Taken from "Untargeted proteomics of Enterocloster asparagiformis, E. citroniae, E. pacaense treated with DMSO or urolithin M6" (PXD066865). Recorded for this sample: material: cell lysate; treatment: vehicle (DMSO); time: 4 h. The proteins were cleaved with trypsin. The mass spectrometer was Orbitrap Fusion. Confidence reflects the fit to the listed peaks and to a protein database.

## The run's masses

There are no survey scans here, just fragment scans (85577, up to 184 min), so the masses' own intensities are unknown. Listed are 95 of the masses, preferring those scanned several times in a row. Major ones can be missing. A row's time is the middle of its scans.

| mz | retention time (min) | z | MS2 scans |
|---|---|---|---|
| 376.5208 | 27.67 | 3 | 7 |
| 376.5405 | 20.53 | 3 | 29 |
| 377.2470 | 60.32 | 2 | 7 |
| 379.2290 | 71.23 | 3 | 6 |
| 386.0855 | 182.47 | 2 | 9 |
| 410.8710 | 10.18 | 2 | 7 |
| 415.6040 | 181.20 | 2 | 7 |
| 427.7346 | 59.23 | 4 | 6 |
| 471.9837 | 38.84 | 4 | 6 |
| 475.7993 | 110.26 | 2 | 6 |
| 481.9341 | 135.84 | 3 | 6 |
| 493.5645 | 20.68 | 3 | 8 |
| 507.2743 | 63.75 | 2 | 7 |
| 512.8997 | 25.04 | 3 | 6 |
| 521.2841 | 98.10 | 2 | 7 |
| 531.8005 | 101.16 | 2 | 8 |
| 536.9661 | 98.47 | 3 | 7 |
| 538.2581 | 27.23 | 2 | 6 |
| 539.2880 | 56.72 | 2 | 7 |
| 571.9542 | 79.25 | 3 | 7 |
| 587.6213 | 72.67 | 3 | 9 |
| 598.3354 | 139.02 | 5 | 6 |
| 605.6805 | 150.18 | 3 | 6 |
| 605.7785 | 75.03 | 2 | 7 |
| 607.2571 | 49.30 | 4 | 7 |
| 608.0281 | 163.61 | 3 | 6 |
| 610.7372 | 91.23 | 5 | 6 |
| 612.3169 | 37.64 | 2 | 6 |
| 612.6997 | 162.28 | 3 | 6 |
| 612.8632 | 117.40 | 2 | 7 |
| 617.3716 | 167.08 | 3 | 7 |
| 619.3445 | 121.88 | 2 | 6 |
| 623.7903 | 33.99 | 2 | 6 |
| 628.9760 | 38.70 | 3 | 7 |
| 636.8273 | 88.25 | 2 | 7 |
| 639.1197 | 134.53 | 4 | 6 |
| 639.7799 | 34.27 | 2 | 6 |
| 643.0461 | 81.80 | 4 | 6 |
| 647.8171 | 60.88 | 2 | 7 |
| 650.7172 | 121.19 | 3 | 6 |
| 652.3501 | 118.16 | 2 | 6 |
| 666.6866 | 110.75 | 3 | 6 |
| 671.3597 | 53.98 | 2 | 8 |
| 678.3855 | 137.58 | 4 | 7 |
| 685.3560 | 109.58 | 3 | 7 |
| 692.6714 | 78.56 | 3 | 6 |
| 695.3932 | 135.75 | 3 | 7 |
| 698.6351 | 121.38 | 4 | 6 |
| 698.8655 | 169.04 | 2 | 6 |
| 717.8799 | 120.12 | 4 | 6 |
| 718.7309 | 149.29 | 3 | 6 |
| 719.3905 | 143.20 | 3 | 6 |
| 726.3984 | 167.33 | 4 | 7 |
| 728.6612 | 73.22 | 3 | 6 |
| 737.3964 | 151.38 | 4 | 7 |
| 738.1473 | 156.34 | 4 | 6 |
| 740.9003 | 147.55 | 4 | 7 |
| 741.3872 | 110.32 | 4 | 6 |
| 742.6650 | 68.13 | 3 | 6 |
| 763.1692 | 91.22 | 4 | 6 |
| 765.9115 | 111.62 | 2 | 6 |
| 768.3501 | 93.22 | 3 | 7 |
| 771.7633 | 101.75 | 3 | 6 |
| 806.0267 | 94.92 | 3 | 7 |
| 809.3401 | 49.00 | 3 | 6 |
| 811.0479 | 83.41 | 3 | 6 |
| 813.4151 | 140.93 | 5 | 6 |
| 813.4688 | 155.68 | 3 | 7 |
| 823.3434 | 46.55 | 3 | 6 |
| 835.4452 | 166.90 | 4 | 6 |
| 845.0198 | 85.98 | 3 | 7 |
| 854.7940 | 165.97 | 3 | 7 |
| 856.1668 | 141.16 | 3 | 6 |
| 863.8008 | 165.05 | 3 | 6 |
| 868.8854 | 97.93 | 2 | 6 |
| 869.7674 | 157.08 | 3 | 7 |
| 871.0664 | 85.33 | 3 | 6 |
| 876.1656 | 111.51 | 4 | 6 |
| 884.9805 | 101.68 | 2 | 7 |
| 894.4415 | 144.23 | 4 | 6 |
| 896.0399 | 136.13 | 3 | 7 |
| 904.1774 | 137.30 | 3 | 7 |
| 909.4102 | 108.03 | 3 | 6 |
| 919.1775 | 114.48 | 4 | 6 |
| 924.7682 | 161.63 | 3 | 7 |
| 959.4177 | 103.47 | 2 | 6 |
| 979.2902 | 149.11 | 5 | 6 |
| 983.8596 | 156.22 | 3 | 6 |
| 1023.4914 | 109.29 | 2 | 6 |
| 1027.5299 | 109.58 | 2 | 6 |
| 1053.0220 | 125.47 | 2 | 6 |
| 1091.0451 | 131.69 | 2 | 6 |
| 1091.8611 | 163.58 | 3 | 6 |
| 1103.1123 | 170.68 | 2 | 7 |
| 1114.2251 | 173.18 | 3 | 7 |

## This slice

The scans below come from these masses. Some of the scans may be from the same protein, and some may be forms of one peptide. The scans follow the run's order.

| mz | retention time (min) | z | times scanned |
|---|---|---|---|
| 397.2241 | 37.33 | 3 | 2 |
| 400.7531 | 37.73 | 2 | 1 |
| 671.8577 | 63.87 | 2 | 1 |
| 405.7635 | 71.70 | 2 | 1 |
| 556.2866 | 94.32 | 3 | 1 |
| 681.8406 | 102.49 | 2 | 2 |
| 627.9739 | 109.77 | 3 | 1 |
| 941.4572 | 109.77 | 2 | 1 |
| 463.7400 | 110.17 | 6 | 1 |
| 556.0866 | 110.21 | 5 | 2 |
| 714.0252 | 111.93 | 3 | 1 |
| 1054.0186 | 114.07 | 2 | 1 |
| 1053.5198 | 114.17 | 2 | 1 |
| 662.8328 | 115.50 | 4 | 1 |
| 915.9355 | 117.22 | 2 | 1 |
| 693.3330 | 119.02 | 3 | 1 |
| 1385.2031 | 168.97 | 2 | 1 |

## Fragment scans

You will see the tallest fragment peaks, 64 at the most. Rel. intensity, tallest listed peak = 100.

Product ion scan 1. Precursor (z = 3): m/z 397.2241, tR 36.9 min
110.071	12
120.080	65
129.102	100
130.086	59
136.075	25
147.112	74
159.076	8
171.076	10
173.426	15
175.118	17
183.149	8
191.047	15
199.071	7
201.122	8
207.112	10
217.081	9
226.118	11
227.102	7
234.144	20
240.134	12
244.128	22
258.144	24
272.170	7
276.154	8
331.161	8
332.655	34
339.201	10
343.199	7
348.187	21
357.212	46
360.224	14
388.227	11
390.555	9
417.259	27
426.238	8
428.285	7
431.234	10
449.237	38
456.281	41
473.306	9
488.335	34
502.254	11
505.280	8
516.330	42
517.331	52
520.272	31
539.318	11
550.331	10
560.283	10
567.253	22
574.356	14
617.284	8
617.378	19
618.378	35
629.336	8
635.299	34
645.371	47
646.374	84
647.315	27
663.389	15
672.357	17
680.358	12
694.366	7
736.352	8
Candidate: unknown
Seems to contain ions of: KDIVTDATNSK, 3+, precursor 397.88. Ions: 147.11 [y1] | 234.14 [y2] | 244.13 [b2] | 348.19 [y3] | 357.21 [b3] | 449.24 [y4] | 456.28 [b4] | 520.27 [y5] | 635.30 [y6] | 672.36 [b6] | 736.35 [y7]

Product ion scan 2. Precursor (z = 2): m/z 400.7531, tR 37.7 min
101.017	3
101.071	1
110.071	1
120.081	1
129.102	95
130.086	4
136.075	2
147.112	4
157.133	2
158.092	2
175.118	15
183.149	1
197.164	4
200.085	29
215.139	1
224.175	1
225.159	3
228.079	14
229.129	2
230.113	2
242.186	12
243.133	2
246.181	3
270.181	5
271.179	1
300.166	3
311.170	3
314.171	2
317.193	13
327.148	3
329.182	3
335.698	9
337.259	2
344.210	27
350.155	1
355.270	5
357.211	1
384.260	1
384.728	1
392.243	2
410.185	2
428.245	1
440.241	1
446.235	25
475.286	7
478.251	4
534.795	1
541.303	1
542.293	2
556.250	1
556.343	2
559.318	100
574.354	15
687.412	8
Candidate: LKLEAAR
Match confidence: 0.99
Other contenders: none close
From: V-type ATP synthase alpha chain (atpA, A0ABV1D1J5, Enterocloster hominis)
Annotated peaks: 175.12 [y1 +R] | 317.19 [y3 +AA] | 446.24 [y4 +E] | 559.32 [y5 +L] | 687.41 [y6 +K] | 344.21 [y6++] | 242.19 [b2 +LK] | 355.27 [b3 +L] | 158.09 [y1-NH3] | 229.13 [y2-NH3] | 300.17 [y3-NH3] | 541.30 [y5-H2O] | 542.29 [y5-NH3] | 335.70 [y6-NH3++] | 224.18 [b2-H2O] | 225.16 [b2-NH3] | 337.26 [b3-H2O] | 392.24 [precursor-NH3++] | 215.14 [LE-CO internal] | 243.13 [LE internal] | 314.17 [LEA internal]

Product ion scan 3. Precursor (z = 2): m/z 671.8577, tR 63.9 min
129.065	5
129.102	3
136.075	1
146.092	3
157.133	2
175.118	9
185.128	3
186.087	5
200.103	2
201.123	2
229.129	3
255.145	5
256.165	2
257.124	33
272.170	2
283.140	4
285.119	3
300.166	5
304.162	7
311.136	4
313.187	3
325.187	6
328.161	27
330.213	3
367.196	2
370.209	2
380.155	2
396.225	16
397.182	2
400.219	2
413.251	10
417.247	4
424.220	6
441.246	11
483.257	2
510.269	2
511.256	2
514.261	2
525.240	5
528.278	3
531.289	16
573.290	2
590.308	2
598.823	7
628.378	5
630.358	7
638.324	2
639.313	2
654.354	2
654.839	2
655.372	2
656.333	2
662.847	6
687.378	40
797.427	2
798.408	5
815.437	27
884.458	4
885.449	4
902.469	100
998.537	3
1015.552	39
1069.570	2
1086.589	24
Candidate: AGQALSQGVNIER
Match confidence: 0.99
Other contenders: none close
From: V-type ATP synthase alpha chain (atpA, A0ABV1D1J5, Enterocloster hominis)
Annotated peaks: 175.12 [y1 +R] | 304.16 [y2 +E] | 417.25 [y3 +I] | 531.29 [y4 +N] | 630.36 [y5 +V] | 687.38 [y6 +G] | 815.44 [y7 +Q] | 902.47 [y8 +S] | 1015.55 [y9 +L] | 1086.59 [y10 +A] | 129.07 [b2 +AG] | 257.12 [b3 +Q] | 328.16 [b4 +A] | 441.25 [b5 +L] | 528.28 [b6 +S] | 656.33 [b7 +Q] | 400.22 [y3-NH3] | 514.26 [y4-NH3] | 797.43 [y7-H2O] | 798.41 [y7-NH3] | 884.46 [y8-H2O] | 885.45 [y8-NH3] | 1069.57 [y10-NH3] | 598.82 [y11-H2O++] | 311.14 [b4-NH3] | 424.22 [b5-NH3] | 510.27 [b6-H2O] | 511.26 [b6-NH3] | 638.32 [b7-H2O] | 639.31 [b7-NH3] | 229.13 [a3] | 300.17 [a4] | 413.25 [a5] | 662.85 [precursor-H2O++] | 157.13 [AL-CO internal] | 185.13 [AL internal] | 186.09 [GQ internal] | 200.10 [QA internal] | 201.12 [LS internal] | 313.19 [QAL internal] | 370.21 [GQAL internal]

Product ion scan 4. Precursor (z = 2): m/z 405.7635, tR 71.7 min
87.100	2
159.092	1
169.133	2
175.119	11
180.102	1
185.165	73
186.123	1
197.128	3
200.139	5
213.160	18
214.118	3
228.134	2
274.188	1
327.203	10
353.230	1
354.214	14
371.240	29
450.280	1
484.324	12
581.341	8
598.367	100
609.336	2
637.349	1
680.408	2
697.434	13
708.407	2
Candidate: LVNLPVR
Match confidence: 0.99
Other contenders: none close
From: V-type ATP synthase alpha chain (atpA, A0ABV1D1J5, Enterocloster hominis)
Annotated peaks: 175.12 [y1 +R] | 274.19 [y2 +V] | 371.24 [y3 +P] | 484.32 [y4 +L] | 598.37 [y5 +N] | 697.43 [y6 +V] | 213.16 [b2 +LV] | 327.20 [b3 +N] | 353.23 [y3-H2O] | 354.21 [y3-NH3] | 581.34 [y5-NH3] | 680.41 [y6-NH3] | 185.17 [a2] | 169.13 [PV-CO internal] | 186.12 [VN-CO internal] | 197.13 [PV internal] | 200.14 [NL-CO internal] | 214.12 [VN internal] | 228.13 [NL internal]

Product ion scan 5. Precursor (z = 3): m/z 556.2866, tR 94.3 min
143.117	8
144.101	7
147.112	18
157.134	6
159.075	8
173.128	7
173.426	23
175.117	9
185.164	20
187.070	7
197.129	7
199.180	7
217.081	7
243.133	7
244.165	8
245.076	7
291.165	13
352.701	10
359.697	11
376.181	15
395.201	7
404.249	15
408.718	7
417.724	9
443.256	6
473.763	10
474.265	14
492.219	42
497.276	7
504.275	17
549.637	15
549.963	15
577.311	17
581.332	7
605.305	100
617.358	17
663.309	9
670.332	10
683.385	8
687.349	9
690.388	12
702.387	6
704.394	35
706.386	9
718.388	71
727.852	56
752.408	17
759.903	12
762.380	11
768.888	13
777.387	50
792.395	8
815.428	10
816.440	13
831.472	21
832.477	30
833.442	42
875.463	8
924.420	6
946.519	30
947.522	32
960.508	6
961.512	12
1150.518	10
Candidate: IVDRLYDC[+58.0055]NILGSK
Match confidence: 0.90
Other contenders: none close
From: Putative selenium metabolism protein SsnA (CLOSTASPAR_03228, C0D1T9, [Clostridium] asparagiforme)
Annotated peaks: 147.11 [y1 +K] | 291.17 [y3 +GS] | 404.25 [y4 +L] | 792.40 [y7 +C[+58.0055]NI] | 670.33 [y11++] | 727.85 [y12++ +D] | 777.39 [y13++ +V] | 875.46 [b7] | 1150.52 [b9 +C[+58.0055]N] | 185.16 [a2]

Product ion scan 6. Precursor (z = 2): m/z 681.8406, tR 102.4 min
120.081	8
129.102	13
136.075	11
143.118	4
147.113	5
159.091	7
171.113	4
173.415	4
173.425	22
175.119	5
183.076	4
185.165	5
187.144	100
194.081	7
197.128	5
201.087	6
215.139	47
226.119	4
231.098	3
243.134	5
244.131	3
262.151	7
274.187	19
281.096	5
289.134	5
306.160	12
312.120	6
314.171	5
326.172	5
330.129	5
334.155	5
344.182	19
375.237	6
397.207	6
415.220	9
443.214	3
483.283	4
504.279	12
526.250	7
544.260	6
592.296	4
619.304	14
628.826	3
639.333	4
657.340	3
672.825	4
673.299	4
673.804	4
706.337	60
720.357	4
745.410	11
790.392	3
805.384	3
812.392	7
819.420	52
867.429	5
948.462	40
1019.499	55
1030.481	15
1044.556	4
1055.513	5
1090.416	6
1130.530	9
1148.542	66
Candidate: TLEAELSDELSR
Match confidence: 0.99
Other contenders: none close
From: V-type ATP synthase alpha chain (atpA, A0ABV1D1J5, Enterocloster hominis)
Annotated peaks: 175.12 [y1 +R] | 262.15 [y2 +S] | 375.24 [y3 +L] | 504.28 [y4 +E] | 619.30 [y5 +D] | 706.34 [y6 +S] | 819.42 [y7 +L] | 948.46 [y8 +E] | 1019.50 [y9 +A] | 1148.54 [y10 +E] | 215.14 [b2 +TL] | 344.18 [b3 +E] | 415.22 [b4 +A] | 544.26 [b5 +E] | 657.34 [b6 +L] | 1130.53 [y10-H2O] | 197.13 [b2-H2O] | 326.17 [b3-H2O] | 397.21 [b4-H2O] | 526.25 [b5-H2O] | 639.33 [b6-H2O] | 187.14 [a2] | 183.08 [EA-H2O internal] | 201.09 [EA internal] | 243.13 [LE internal] | 312.12 [EAE-H2O internal] | 314.17 [LEA internal] | 330.13 [EAE internal] | 443.21 [LEAE internal]

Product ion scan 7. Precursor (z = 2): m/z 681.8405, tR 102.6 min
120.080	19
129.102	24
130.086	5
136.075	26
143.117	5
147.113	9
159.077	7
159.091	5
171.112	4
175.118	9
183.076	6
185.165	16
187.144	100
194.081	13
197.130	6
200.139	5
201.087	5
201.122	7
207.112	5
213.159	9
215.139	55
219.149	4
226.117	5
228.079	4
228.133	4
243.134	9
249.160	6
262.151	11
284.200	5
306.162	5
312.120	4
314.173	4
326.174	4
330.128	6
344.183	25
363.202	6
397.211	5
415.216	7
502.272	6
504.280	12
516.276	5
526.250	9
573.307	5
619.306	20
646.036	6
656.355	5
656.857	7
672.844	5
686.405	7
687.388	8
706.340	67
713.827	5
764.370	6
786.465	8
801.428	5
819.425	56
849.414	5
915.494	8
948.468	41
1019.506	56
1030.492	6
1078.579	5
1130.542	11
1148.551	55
Same precursor as scan 6 and at about the same time. The peaks in common include scan 6's y2, y4, y5, y6, y7, y8, y9 and y10.
Candidate: TLEAELSDELSR
Match confidence: 0.99
Other contenders: none close
From: V-type ATP synthase alpha chain (atpA, A0ABV1D1J5, Enterocloster hominis)
Annotated peaks: 175.12 [y1 +R] | 262.15 [y2 +S] | 504.28 [y4 +EL] | 619.31 [y5 +D] | 706.34 [y6 +S] | 819.43 [y7 +L] | 948.47 [y8 +E] | 1019.51 [y9 +A] | 1148.55 [y10 +E] | 215.14 [b2 +TL] | 344.18 [b3 +E] | 415.22 [b4 +A] | 1130.54 [y10-H2O] | 197.13 [b2-H2O] | 326.17 [b3-H2O] | 397.21 [b4-H2O] | 526.25 [b5-H2O] | 187.14 [a2] | 672.84 [precursor-H2O++] | 183.08 [EA-H2O internal] | 201.09 [EA internal] | 201.12 [LS internal] | 243.13 [LE internal] | 312.12 [EAE-H2O internal] | 314.17 [LEA internal] | 330.13 [EAE internal]

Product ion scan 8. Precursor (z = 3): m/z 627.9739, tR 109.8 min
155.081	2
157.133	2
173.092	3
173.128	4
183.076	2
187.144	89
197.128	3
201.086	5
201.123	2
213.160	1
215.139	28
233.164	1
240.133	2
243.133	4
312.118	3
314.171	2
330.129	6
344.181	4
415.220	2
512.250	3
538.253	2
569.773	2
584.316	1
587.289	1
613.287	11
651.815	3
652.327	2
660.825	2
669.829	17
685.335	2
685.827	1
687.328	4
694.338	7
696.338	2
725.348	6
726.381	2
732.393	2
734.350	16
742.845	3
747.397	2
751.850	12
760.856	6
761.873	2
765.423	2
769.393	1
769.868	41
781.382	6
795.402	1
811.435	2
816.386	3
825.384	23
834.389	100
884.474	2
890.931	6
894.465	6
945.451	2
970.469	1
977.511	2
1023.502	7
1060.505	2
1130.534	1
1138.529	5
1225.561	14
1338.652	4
Relative to scan 6, this peptide measures about 519.23 Da heavier. Recurring here: that scan's b2, b3 and b4. Shifted by that mass: that scan's y2 to 781.38 (y6 here), y3 to 894.47 (y7 here), y4 to 1023.50 (y8 here), y5 to 1138.53 (y9 here), y6 to 1225.56 (y10 here).
Candidate: TLEAELSDELSRKEDF
Match confidence: 0.99
Other contenders: none close
From: V-type ATP synthase alpha chain (atpA, A0ABV1D1J5, Enterocloster hominis)
Annotated peaks: 538.25 [y4] | 781.38 [y6 +SR] | 894.47 [y7 +L] | 1023.50 [y8 +E] | 1138.53 [y9 +D] | 569.77 [y9++] | 1225.56 [y10 +S] | 613.29 [y10++] | 1338.65 [y11 +L] | 669.83 [y11++] | 734.35 [y12++ +E] | 769.87 [y13++ +A] | 834.39 [y14++ +E] | 890.93 [y15++ +L] | 215.14 [b2 +TL] | 344.18 [b3 +E] | 415.22 [b4 +A] | 660.83 [y11-H2O++] | 725.35 [y12-H2O++] | 760.86 [y13-H2O++] | 825.38 [y14-H2O++] | 197.13 [b2-H2O] | 187.14 [a2] | 173.09 [EA-CO internal] | 173.13 [LS-CO internal] | 183.08 [EA-H2O internal] | 201.09 [EA internal] | 201.12 [LS internal] | 243.13 [LE internal] | 312.12 [EAE-H2O internal] | 314.17 [LEA internal] | 330.13 [EAE internal]

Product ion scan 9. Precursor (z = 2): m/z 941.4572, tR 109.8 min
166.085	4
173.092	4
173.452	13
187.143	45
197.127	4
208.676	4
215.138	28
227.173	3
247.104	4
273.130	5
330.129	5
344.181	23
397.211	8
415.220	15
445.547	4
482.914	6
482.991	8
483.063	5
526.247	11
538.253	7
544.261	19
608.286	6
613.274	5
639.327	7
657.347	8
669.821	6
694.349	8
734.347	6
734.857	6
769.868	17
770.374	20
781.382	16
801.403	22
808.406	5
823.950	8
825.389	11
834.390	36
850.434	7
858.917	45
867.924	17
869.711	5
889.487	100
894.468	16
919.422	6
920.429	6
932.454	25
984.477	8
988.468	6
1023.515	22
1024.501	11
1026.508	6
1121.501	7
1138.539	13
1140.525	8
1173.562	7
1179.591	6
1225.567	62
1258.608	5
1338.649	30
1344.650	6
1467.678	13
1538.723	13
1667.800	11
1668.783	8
The same neutral mass as scan 8, at another charge and at about the same time. Recurring here: scan 8's y8, y9, y10, y11, y11++, y12++, y13++ and y14++.
Candidate: TLEAELSDELSRKEDF
Match confidence: 0.99
Other contenders: none close
From: V-type ATP synthase alpha chain (atpA, A0ABV1D1J5, Enterocloster hominis)
Annotated peaks: 166.09 [y1 +F] | 538.25 [y4 +KED] | 694.35 [y5 +R] | 781.38 [y6 +S] | 894.47 [y7 +L] | 1023.52 [y8 +E] | 1138.54 [y9 +D] | 1225.57 [y10 +S] | 1338.65 [y11 +L] | 669.82 [y11++] | 1467.68 [y12 +E] | 734.35 [y12++] | 1538.72 [y13 +A] | 769.87 [y13++] | 834.39 [y14++ +E] | 215.14 [b2 +TL] | 344.18 [b3 +E] | 415.22 [b4 +A] | 544.26 [b5 +E] | 657.35 [b6 +L] | 1344.65 [b12] | 801.40 [b14++ +KE] | 858.92 [b15++ +D] | 1121.50 [y9-NH3] | 825.39 [y14-H2O++] | 197.13 [b2-H2O] | 397.21 [b4-H2O] | 526.25 [b5-H2O] | 639.33 [b6-H2O] | 187.14 [a2] | 932.45 [precursor-H2O++] | 330.13 [EAE internal] | 770.37 [y13++ 13C]

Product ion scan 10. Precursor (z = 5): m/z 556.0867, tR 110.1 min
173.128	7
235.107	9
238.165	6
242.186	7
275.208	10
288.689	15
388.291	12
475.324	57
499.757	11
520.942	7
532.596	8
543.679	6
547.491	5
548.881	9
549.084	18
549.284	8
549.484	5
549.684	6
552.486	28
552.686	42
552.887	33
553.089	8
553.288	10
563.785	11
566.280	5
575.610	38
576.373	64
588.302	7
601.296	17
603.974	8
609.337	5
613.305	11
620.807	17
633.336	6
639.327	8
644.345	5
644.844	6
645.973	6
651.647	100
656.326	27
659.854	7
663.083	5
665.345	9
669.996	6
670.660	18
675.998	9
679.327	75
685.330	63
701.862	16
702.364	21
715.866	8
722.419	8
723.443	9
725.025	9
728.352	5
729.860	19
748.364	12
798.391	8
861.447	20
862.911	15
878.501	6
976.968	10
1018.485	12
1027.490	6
Candidate: SIREDFLHQNAFHEIDTFTSLKK
Match confidence: 0.99
Other contenders: none close
From: V-type ATP synthase alpha chain (atpA, A0ABV1D1J5, Enterocloster hominis)
Annotated peaks: 275.21 [y2 +KK] | 388.29 [y3 +L] | 475.32 [y4 +S] | 238.17 [y4++] | 576.37 [y5 +T] | 288.69 [y5++] | 723.44 [y6 +F] | 659.85 [y11++] | 639.33 [y16+++] | 601.30 [b5] | 748.36 [b6 +F] | 861.45 [b7 +L] | 499.76 [b8++ +H] | 563.79 [b9++ +Q] | 620.81 [b10++ +N] | 656.33 [b11++ +A] | 729.86 [b12++ +F] | 798.39 [b13++ +H] | 532.60 [b13+++] | 862.91 [b14++ +E] | 575.61 [b14+++] | 613.31 [b15+++ +I] | 976.97 [b16++ +D] | 651.65 [b16+++] | 1027.49 [b17++ +T] | 685.33 [b17+++] | 1018.49 [b17-H2O++] | 173.13 [a2] | 552.49 [precursor-H2O^5] | 552.69 [precursor-NH3^5] | 242.19 [LK internal] | 552.89 [precursor-NH3^5 13C] | 553.09 [precursor-NH3^5 13C2] | 553.29 [precursor-NH3^5 13C3]

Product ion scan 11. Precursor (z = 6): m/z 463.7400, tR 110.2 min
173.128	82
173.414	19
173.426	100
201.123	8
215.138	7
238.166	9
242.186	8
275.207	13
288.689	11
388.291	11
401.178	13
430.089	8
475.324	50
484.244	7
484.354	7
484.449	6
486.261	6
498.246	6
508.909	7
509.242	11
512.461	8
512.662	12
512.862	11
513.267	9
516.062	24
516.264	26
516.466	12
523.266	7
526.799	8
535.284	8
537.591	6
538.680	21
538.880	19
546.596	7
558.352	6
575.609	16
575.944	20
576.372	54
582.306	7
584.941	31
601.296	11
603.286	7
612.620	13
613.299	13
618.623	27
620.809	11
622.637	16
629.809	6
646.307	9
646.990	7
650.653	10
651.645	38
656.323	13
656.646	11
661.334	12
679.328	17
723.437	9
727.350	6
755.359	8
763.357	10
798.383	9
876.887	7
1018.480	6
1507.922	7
Candidate: SIREDFLHQNAFHEIDTFTSLKK isolated at M+1
Match confidence: 0.99
Other contenders: none close
From: V-type ATP synthase alpha chain (atpA, A0ABV1D1J5, Enterocloster hominis)
Annotated peaks: 275.21 [y2 +KK] | 388.29 [y3 +L] | 475.32 [y4 +S] | 238.17 [y4++] | 576.37 [y5 +T] | 288.69 [y5++] | 723.44 [y6 +F] | 526.80 [y9++ +IDT] | 201.12 [b2 +SI] | 486.26 [b4 +RE] | 601.30 [b5 +D] | 620.81 [b10++] | 656.32 [b11++ +A] | 798.38 [b13++ +FH] | 575.61 [b14+++ +E] | 613.30 [b15+++ +I] | 651.65 [b16+++ +D] | 558.35 [y5-H2O] | 1018.48 [b17-H2O++] | 173.13 [a2] | 401.18 [RED internal] | 575.94 [b14+++ 13C]

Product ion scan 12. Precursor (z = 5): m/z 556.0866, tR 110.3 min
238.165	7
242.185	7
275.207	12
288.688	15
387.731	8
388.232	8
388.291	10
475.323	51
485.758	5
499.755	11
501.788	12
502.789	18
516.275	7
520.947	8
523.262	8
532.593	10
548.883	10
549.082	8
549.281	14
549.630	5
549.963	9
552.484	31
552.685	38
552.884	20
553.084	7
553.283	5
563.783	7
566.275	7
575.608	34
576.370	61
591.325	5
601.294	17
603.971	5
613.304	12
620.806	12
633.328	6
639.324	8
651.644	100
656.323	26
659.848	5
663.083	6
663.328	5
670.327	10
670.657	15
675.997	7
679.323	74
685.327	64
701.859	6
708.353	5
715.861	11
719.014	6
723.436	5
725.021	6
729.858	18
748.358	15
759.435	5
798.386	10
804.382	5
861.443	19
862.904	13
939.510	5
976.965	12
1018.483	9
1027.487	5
Same precursor as scan 10 and at about the same time. Shared peaks include scan 10's y3, y4, y4++, y5, y5++, y6, y11++ and y16+++.
Candidate: SIREDFLHQNAFHEIDTFTSLKK
Match confidence: 0.99
Other contenders: none close
From: V-type ATP synthase alpha chain (atpA, A0ABV1D1J5, Enterocloster hominis)
Annotated peaks: 275.21 [y2 +KK] | 388.29 [y3 +L] | 475.32 [y4 +S] | 238.17 [y4++] | 576.37 [y5 +T] | 288.69 [y5++] | 723.44 [y6 +F] | 939.51 [y8 +DT] | 591.33 [y10++ +EI] | 659.85 [y11++ +H] | 639.32 [y16+++] | 601.29 [b5] | 748.36 [b6 +F] | 861.44 [b7 +L] | 499.76 [b8++ +H] | 563.78 [b9++ +Q] | 620.81 [b10++ +N] | 656.32 [b11++ +A] | 729.86 [b12++ +F] | 798.39 [b13++ +H] | 532.59 [b13+++] | 862.90 [b14++ +E] | 575.61 [b14+++] | 613.30 [b15+++ +I] | 976.97 [b16++ +D] | 651.64 [b16+++] | 1027.49 [b17++ +T] | 685.33 [b17+++] | 1018.48 [b17-H2O++] | 552.48 [precursor-H2O^5] | 552.69 [precursor-NH3^5] | 242.19 [LK internal] | 552.88 [precursor-NH3^5 13C] | 553.08 [precursor-NH3^5 13C2] | 553.28 [precursor-NH3^5 13C3]

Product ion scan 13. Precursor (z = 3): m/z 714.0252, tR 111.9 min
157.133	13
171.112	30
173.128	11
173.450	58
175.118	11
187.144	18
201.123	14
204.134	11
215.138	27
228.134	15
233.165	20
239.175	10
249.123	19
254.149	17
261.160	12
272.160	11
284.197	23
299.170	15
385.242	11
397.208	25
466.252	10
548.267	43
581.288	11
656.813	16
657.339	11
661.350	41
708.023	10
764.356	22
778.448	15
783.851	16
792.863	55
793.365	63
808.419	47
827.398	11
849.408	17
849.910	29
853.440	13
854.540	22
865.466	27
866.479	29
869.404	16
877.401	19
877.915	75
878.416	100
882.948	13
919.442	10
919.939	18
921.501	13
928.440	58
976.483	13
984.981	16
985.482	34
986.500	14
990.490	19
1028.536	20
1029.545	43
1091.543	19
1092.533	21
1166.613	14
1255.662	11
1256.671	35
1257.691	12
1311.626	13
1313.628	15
Candidate: GILTGLGTDGYTHDVLESYK isolated at M+1
Match confidence: 0.99
Other contenders: none close
From: Putative selenium metabolism protein SsnA (CLOSTASPAR_03228, C0D1T9, [Clostridium] asparagiforme)
Annotated peaks: 397.21 [y3 +SYK] | 853.44 [y7] | 990.49 [y8 +H] | 1091.54 [y9 +T] | 1311.63 [y11 +GY] | 764.36 [y13++ +TD] | 792.86 [y14++ +G] | 849.41 [y15++ +L] | 877.92 [y16++ +G] | 928.44 [y17++ +T] | 984.98 [y18++ +L] | 171.11 [b2 +GI] | 284.20 [b3 +L] | 385.24 [b4 +T] | 783.85 [y14-H2O++] | 869.40 [y16-NH3++] | 919.44 [y17-H2O++] | 708.02 [precursor-NH3+++] | 228.13 [GLG internal] | 254.15 [LTG-H2O internal] | 272.16 [LTG internal] | 793.37 [y14++ 13C] | 849.91 [y15++ 13C] | 878.42 [y16++ 13C] | 919.94 [y17-H2O++ 13C] | 985.48 [y18++ 13C]

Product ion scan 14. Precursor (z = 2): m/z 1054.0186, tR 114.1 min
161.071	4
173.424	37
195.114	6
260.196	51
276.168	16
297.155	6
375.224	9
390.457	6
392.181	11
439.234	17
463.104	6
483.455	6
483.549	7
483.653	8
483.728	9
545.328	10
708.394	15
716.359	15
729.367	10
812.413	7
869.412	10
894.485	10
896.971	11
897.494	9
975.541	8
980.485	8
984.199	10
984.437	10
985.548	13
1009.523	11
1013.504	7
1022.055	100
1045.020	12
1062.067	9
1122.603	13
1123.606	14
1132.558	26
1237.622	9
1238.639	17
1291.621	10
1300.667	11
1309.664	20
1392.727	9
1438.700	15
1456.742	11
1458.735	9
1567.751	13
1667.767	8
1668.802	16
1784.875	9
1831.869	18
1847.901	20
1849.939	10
Candidate: FKYTEEADLDSVYADVIK isolated at M+1
Match confidence: 0.98
Other contenders: none close
From: V-type ATP synthase alpha chain (atpA, A0ABV1D1J5, Enterocloster hominis)
Annotated peaks: 260.20 [y2 +IK] | 545.33 [y5 +ADV] | 708.39 [y6 +Y] | 894.49 [y8 +SV] | 1009.52 [y9 +D] | 1122.60 [y10 +L] | 1237.62 [y11 +D] | 276.17 [b2 +FK] | 439.23 [b3 +Y] | 869.41 [b7] | 984.44 [b8 +D] | 1291.62 [y12-NH3] | 1045.02 [precursor-NH3++] | 1123.61 [y10 13C]

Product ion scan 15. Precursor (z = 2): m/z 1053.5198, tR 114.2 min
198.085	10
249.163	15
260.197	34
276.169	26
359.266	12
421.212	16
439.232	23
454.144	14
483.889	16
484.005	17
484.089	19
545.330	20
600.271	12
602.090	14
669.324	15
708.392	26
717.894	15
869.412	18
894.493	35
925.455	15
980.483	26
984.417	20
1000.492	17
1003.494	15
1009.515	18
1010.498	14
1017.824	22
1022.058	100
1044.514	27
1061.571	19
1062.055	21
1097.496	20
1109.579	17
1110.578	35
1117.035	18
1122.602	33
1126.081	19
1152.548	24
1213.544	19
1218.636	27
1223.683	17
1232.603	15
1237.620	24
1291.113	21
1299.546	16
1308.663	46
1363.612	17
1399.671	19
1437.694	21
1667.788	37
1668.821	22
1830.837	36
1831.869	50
Candidate: FKYTEEADLDSVYADVIK
Match confidence: 0.99
Other contenders: none close
From: V-type ATP synthase alpha chain (atpA, A0ABV1D1J5, Enterocloster hominis)
Annotated peaks: 260.20 [y2 +IK] | 359.27 [y3 +V] | 545.33 [y5 +AD] | 708.39 [y6 +Y] | 894.49 [y8 +SV] | 1009.52 [y9 +D] | 1122.60 [y10 +L] | 1237.62 [y11 +D] | 1308.66 [y12 +A] | 1437.69 [y13 +E] | 1667.79 [y15 +TE] | 1830.84 [y16 +Y] | 276.17 [b2 +FK] | 439.23 [b3 +Y] | 669.32 [b5 +TE] | 869.41 [b7 +EA] | 984.42 [b8 +D] | 1097.50 [b9 +L] | 980.48 [b17++] | 1044.51 [precursor-H2O++]

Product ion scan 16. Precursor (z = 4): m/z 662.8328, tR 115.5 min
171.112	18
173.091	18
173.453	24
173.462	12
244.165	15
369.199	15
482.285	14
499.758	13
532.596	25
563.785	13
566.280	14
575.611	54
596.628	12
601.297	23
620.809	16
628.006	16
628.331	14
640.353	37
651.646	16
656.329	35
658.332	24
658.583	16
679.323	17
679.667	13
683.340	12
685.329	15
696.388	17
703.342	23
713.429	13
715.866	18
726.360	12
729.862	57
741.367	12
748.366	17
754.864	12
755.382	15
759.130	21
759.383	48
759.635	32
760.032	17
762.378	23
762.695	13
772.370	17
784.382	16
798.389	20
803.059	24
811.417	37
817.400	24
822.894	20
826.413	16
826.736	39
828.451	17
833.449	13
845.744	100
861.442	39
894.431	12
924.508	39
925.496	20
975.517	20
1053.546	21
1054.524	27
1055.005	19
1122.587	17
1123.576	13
Against scan 12, the neutral mass is about 128.09 Da lighter. Shared peaks include that scan's b10++, b11++, b12++, b13++, b13+++, b14+++, b16+++ and b17+++. Moved by the same mass, divided by the ion's charge: that scan's y8 to 811.42 (y7 here), y16+++ to 596.63 (y15+++ here).
Candidate: SIREDFLHQNAFHEIDTFTSLK
Match confidence: 0.99
Other contenders: none close
From: V-type ATP synthase alpha chain (atpA, A0ABV1D1J5, Enterocloster hominis)
Annotated peaks: 696.39 [y6] | 811.42 [y7 +D] | 924.51 [y8 +I] | 1053.55 [y9 +E] | 894.43 [y15++] | 596.63 [y15+++] | 683.34 [y17+++ +FL] | 601.30 [b5] | 748.37 [b6 +F] | 861.44 [b7 +L] | 499.76 [b8++ +H] | 563.79 [b9++ +Q] | 620.81 [b10++ +N] | 656.33 [b11++ +A] | 729.86 [b12++ +F] | 798.39 [b13++ +H] | 532.60 [b13+++] | 575.61 [b14+++ +E] | 651.65 [b16+++ +ID] | 685.33 [b17+++ +T] | 817.40 [y14-NH3++] | 833.45 [a7] | 658.33 [precursor-H2O++++] | 658.58 [precursor-NH3++++]

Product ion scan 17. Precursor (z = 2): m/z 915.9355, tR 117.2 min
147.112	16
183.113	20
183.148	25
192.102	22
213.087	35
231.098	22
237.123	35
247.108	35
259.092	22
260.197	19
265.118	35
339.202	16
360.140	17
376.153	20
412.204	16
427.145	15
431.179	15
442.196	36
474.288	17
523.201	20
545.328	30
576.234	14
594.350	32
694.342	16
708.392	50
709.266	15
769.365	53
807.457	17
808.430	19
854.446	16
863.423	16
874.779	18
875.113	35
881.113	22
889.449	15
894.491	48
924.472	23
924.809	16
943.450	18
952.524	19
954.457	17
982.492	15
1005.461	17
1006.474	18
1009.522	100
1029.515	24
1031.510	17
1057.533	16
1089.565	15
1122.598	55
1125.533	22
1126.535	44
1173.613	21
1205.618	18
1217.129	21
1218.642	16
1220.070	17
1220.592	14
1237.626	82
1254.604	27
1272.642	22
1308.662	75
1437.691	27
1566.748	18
Compared with scan 15, this peptide measures about 275.17 Da lighter. The peaks in common include that scan's y5, y6, y8, y9, y10, y11, y12 and y13. Moved by the same mass: scan 15's b8 to 709.27 (b6 here).
Candidate: YTEEADLDSVYADVIK
Match confidence: 0.99
Other contenders: none close
From: V-type ATP synthase alpha chain (atpA, A0ABV1D1J5, Enterocloster hominis)
Annotated peaks: 147.11 [y1 +K] | 260.20 [y2 +I] | 474.29 [y4 +DV] | 545.33 [y5 +A] | 708.39 [y6 +Y] | 807.46 [y7 +V] | 894.49 [y8 +S] | 1009.52 [y9 +D] | 1122.60 [y10 +L] | 1237.63 [y11 +D] | 1308.66 [y12 +A] | 1437.69 [y13 +E] | 1566.75 [y14 +E] | 265.12 [b2 +YT] | 523.20 [b4 +EE] | 709.27 [b6 +AD] | 1220.59 [y11-NH3] | 247.11 [b2-H2O] | 376.15 [b3-H2O] | 576.23 [b5-H2O] | 237.12 [a2] | 213.09 [TE-H2O internal] | 231.10 [TE internal] | 259.09 [EE internal] | 360.14 [TEE internal] | 431.18 [TEEA internal]

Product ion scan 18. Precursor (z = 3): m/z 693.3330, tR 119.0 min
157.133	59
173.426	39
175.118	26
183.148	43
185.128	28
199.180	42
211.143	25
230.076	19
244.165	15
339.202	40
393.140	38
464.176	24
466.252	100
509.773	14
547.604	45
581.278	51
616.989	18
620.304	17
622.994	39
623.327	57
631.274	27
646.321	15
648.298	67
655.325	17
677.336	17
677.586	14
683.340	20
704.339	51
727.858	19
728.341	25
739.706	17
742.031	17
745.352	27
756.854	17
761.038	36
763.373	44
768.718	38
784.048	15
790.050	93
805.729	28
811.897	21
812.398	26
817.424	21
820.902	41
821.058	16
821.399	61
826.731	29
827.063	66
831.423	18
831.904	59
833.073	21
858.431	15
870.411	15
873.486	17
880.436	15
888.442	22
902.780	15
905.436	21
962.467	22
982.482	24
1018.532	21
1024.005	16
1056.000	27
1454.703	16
Candidate: none found

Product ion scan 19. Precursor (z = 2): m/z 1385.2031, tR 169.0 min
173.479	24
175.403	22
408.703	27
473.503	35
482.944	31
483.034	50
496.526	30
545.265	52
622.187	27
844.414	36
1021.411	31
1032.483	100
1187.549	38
Candidate: LLQEESELNEIVQLVGMDALSAPDR
Match confidence: 0.60
Other contenders: other (0.40)
From: V-type ATP synthase alpha chain (atpA, A0ABV1D1J5, Enterocloster hominis), if the peptide is right
Annotated peaks: 545.27 [y5] | 844.41 [y8 +DAL] | 1032.48 [y10 +GM]

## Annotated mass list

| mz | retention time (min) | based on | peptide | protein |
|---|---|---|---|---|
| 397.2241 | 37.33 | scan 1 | unknown | - |
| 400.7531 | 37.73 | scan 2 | LKLEAAR | atpA |
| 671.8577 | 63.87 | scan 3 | AGQALSQGVNIER | atpA |
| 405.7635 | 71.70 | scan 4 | LVNLPVR | atpA |
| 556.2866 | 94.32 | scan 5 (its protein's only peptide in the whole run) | IVDRLYDC[+58.0055]NILGSK | Putative selenium metabolism protein SsnA (C0D1T9) (rests on one peptide) |
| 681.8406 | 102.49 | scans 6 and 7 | TLEAELSDELSR | atpA |
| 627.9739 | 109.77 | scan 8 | TLEAELSDELSRKEDF | atpA |
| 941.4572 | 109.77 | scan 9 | TLEAELSDELSRKEDF | atpA |
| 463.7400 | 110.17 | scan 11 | SIREDFLHQNAFHEIDTFTSLKK isolated at M+1 | atpA |
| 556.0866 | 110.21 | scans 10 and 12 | SIREDFLHQNAFHEIDTFTSLKK | atpA |
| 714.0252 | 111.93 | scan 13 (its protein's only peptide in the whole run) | GILTGLGTDGYTHDVLESYK isolated at M+1 | Putative selenium metabolism protein SsnA (C0D1T9) (rests on one peptide) |
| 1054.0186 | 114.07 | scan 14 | FKYTEEADLDSVYADVIK isolated at M+1 | atpA |
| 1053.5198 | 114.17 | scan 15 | FKYTEEADLDSVYADVIK | atpA |
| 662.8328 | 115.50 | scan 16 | SIREDFLHQNAFHEIDTFTSLK | atpA |
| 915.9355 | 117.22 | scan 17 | YTEEADLDSVYADVIK | atpA |
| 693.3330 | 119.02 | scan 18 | unknown | - |
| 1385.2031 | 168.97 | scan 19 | LLQEESELNEIVQLVGMDALSAPDR (uncertain) | atpA, if the peptide is right |

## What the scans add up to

- Scans 2, 3, 4, 6, 7, 8, 9, 10, 11, 12, 14, 15, 16 and 17: 9 peptides of V-type ATP synthase alpha chain (atpA, A0ABV1D1J5, Enterocloster hominis). These scans cover residues 489-518, 533-552 and 558-591 of its 591 residues. Scan 19 may belong here too.
- Scans 5 and 13: 2 peptides of Putative selenium metabolism protein SsnA (CLOSTASPAR_03228, C0D1T9, [Clostridium] asparagiforme). These scans cover residues 193-206 and 254-273 of its 394 residues.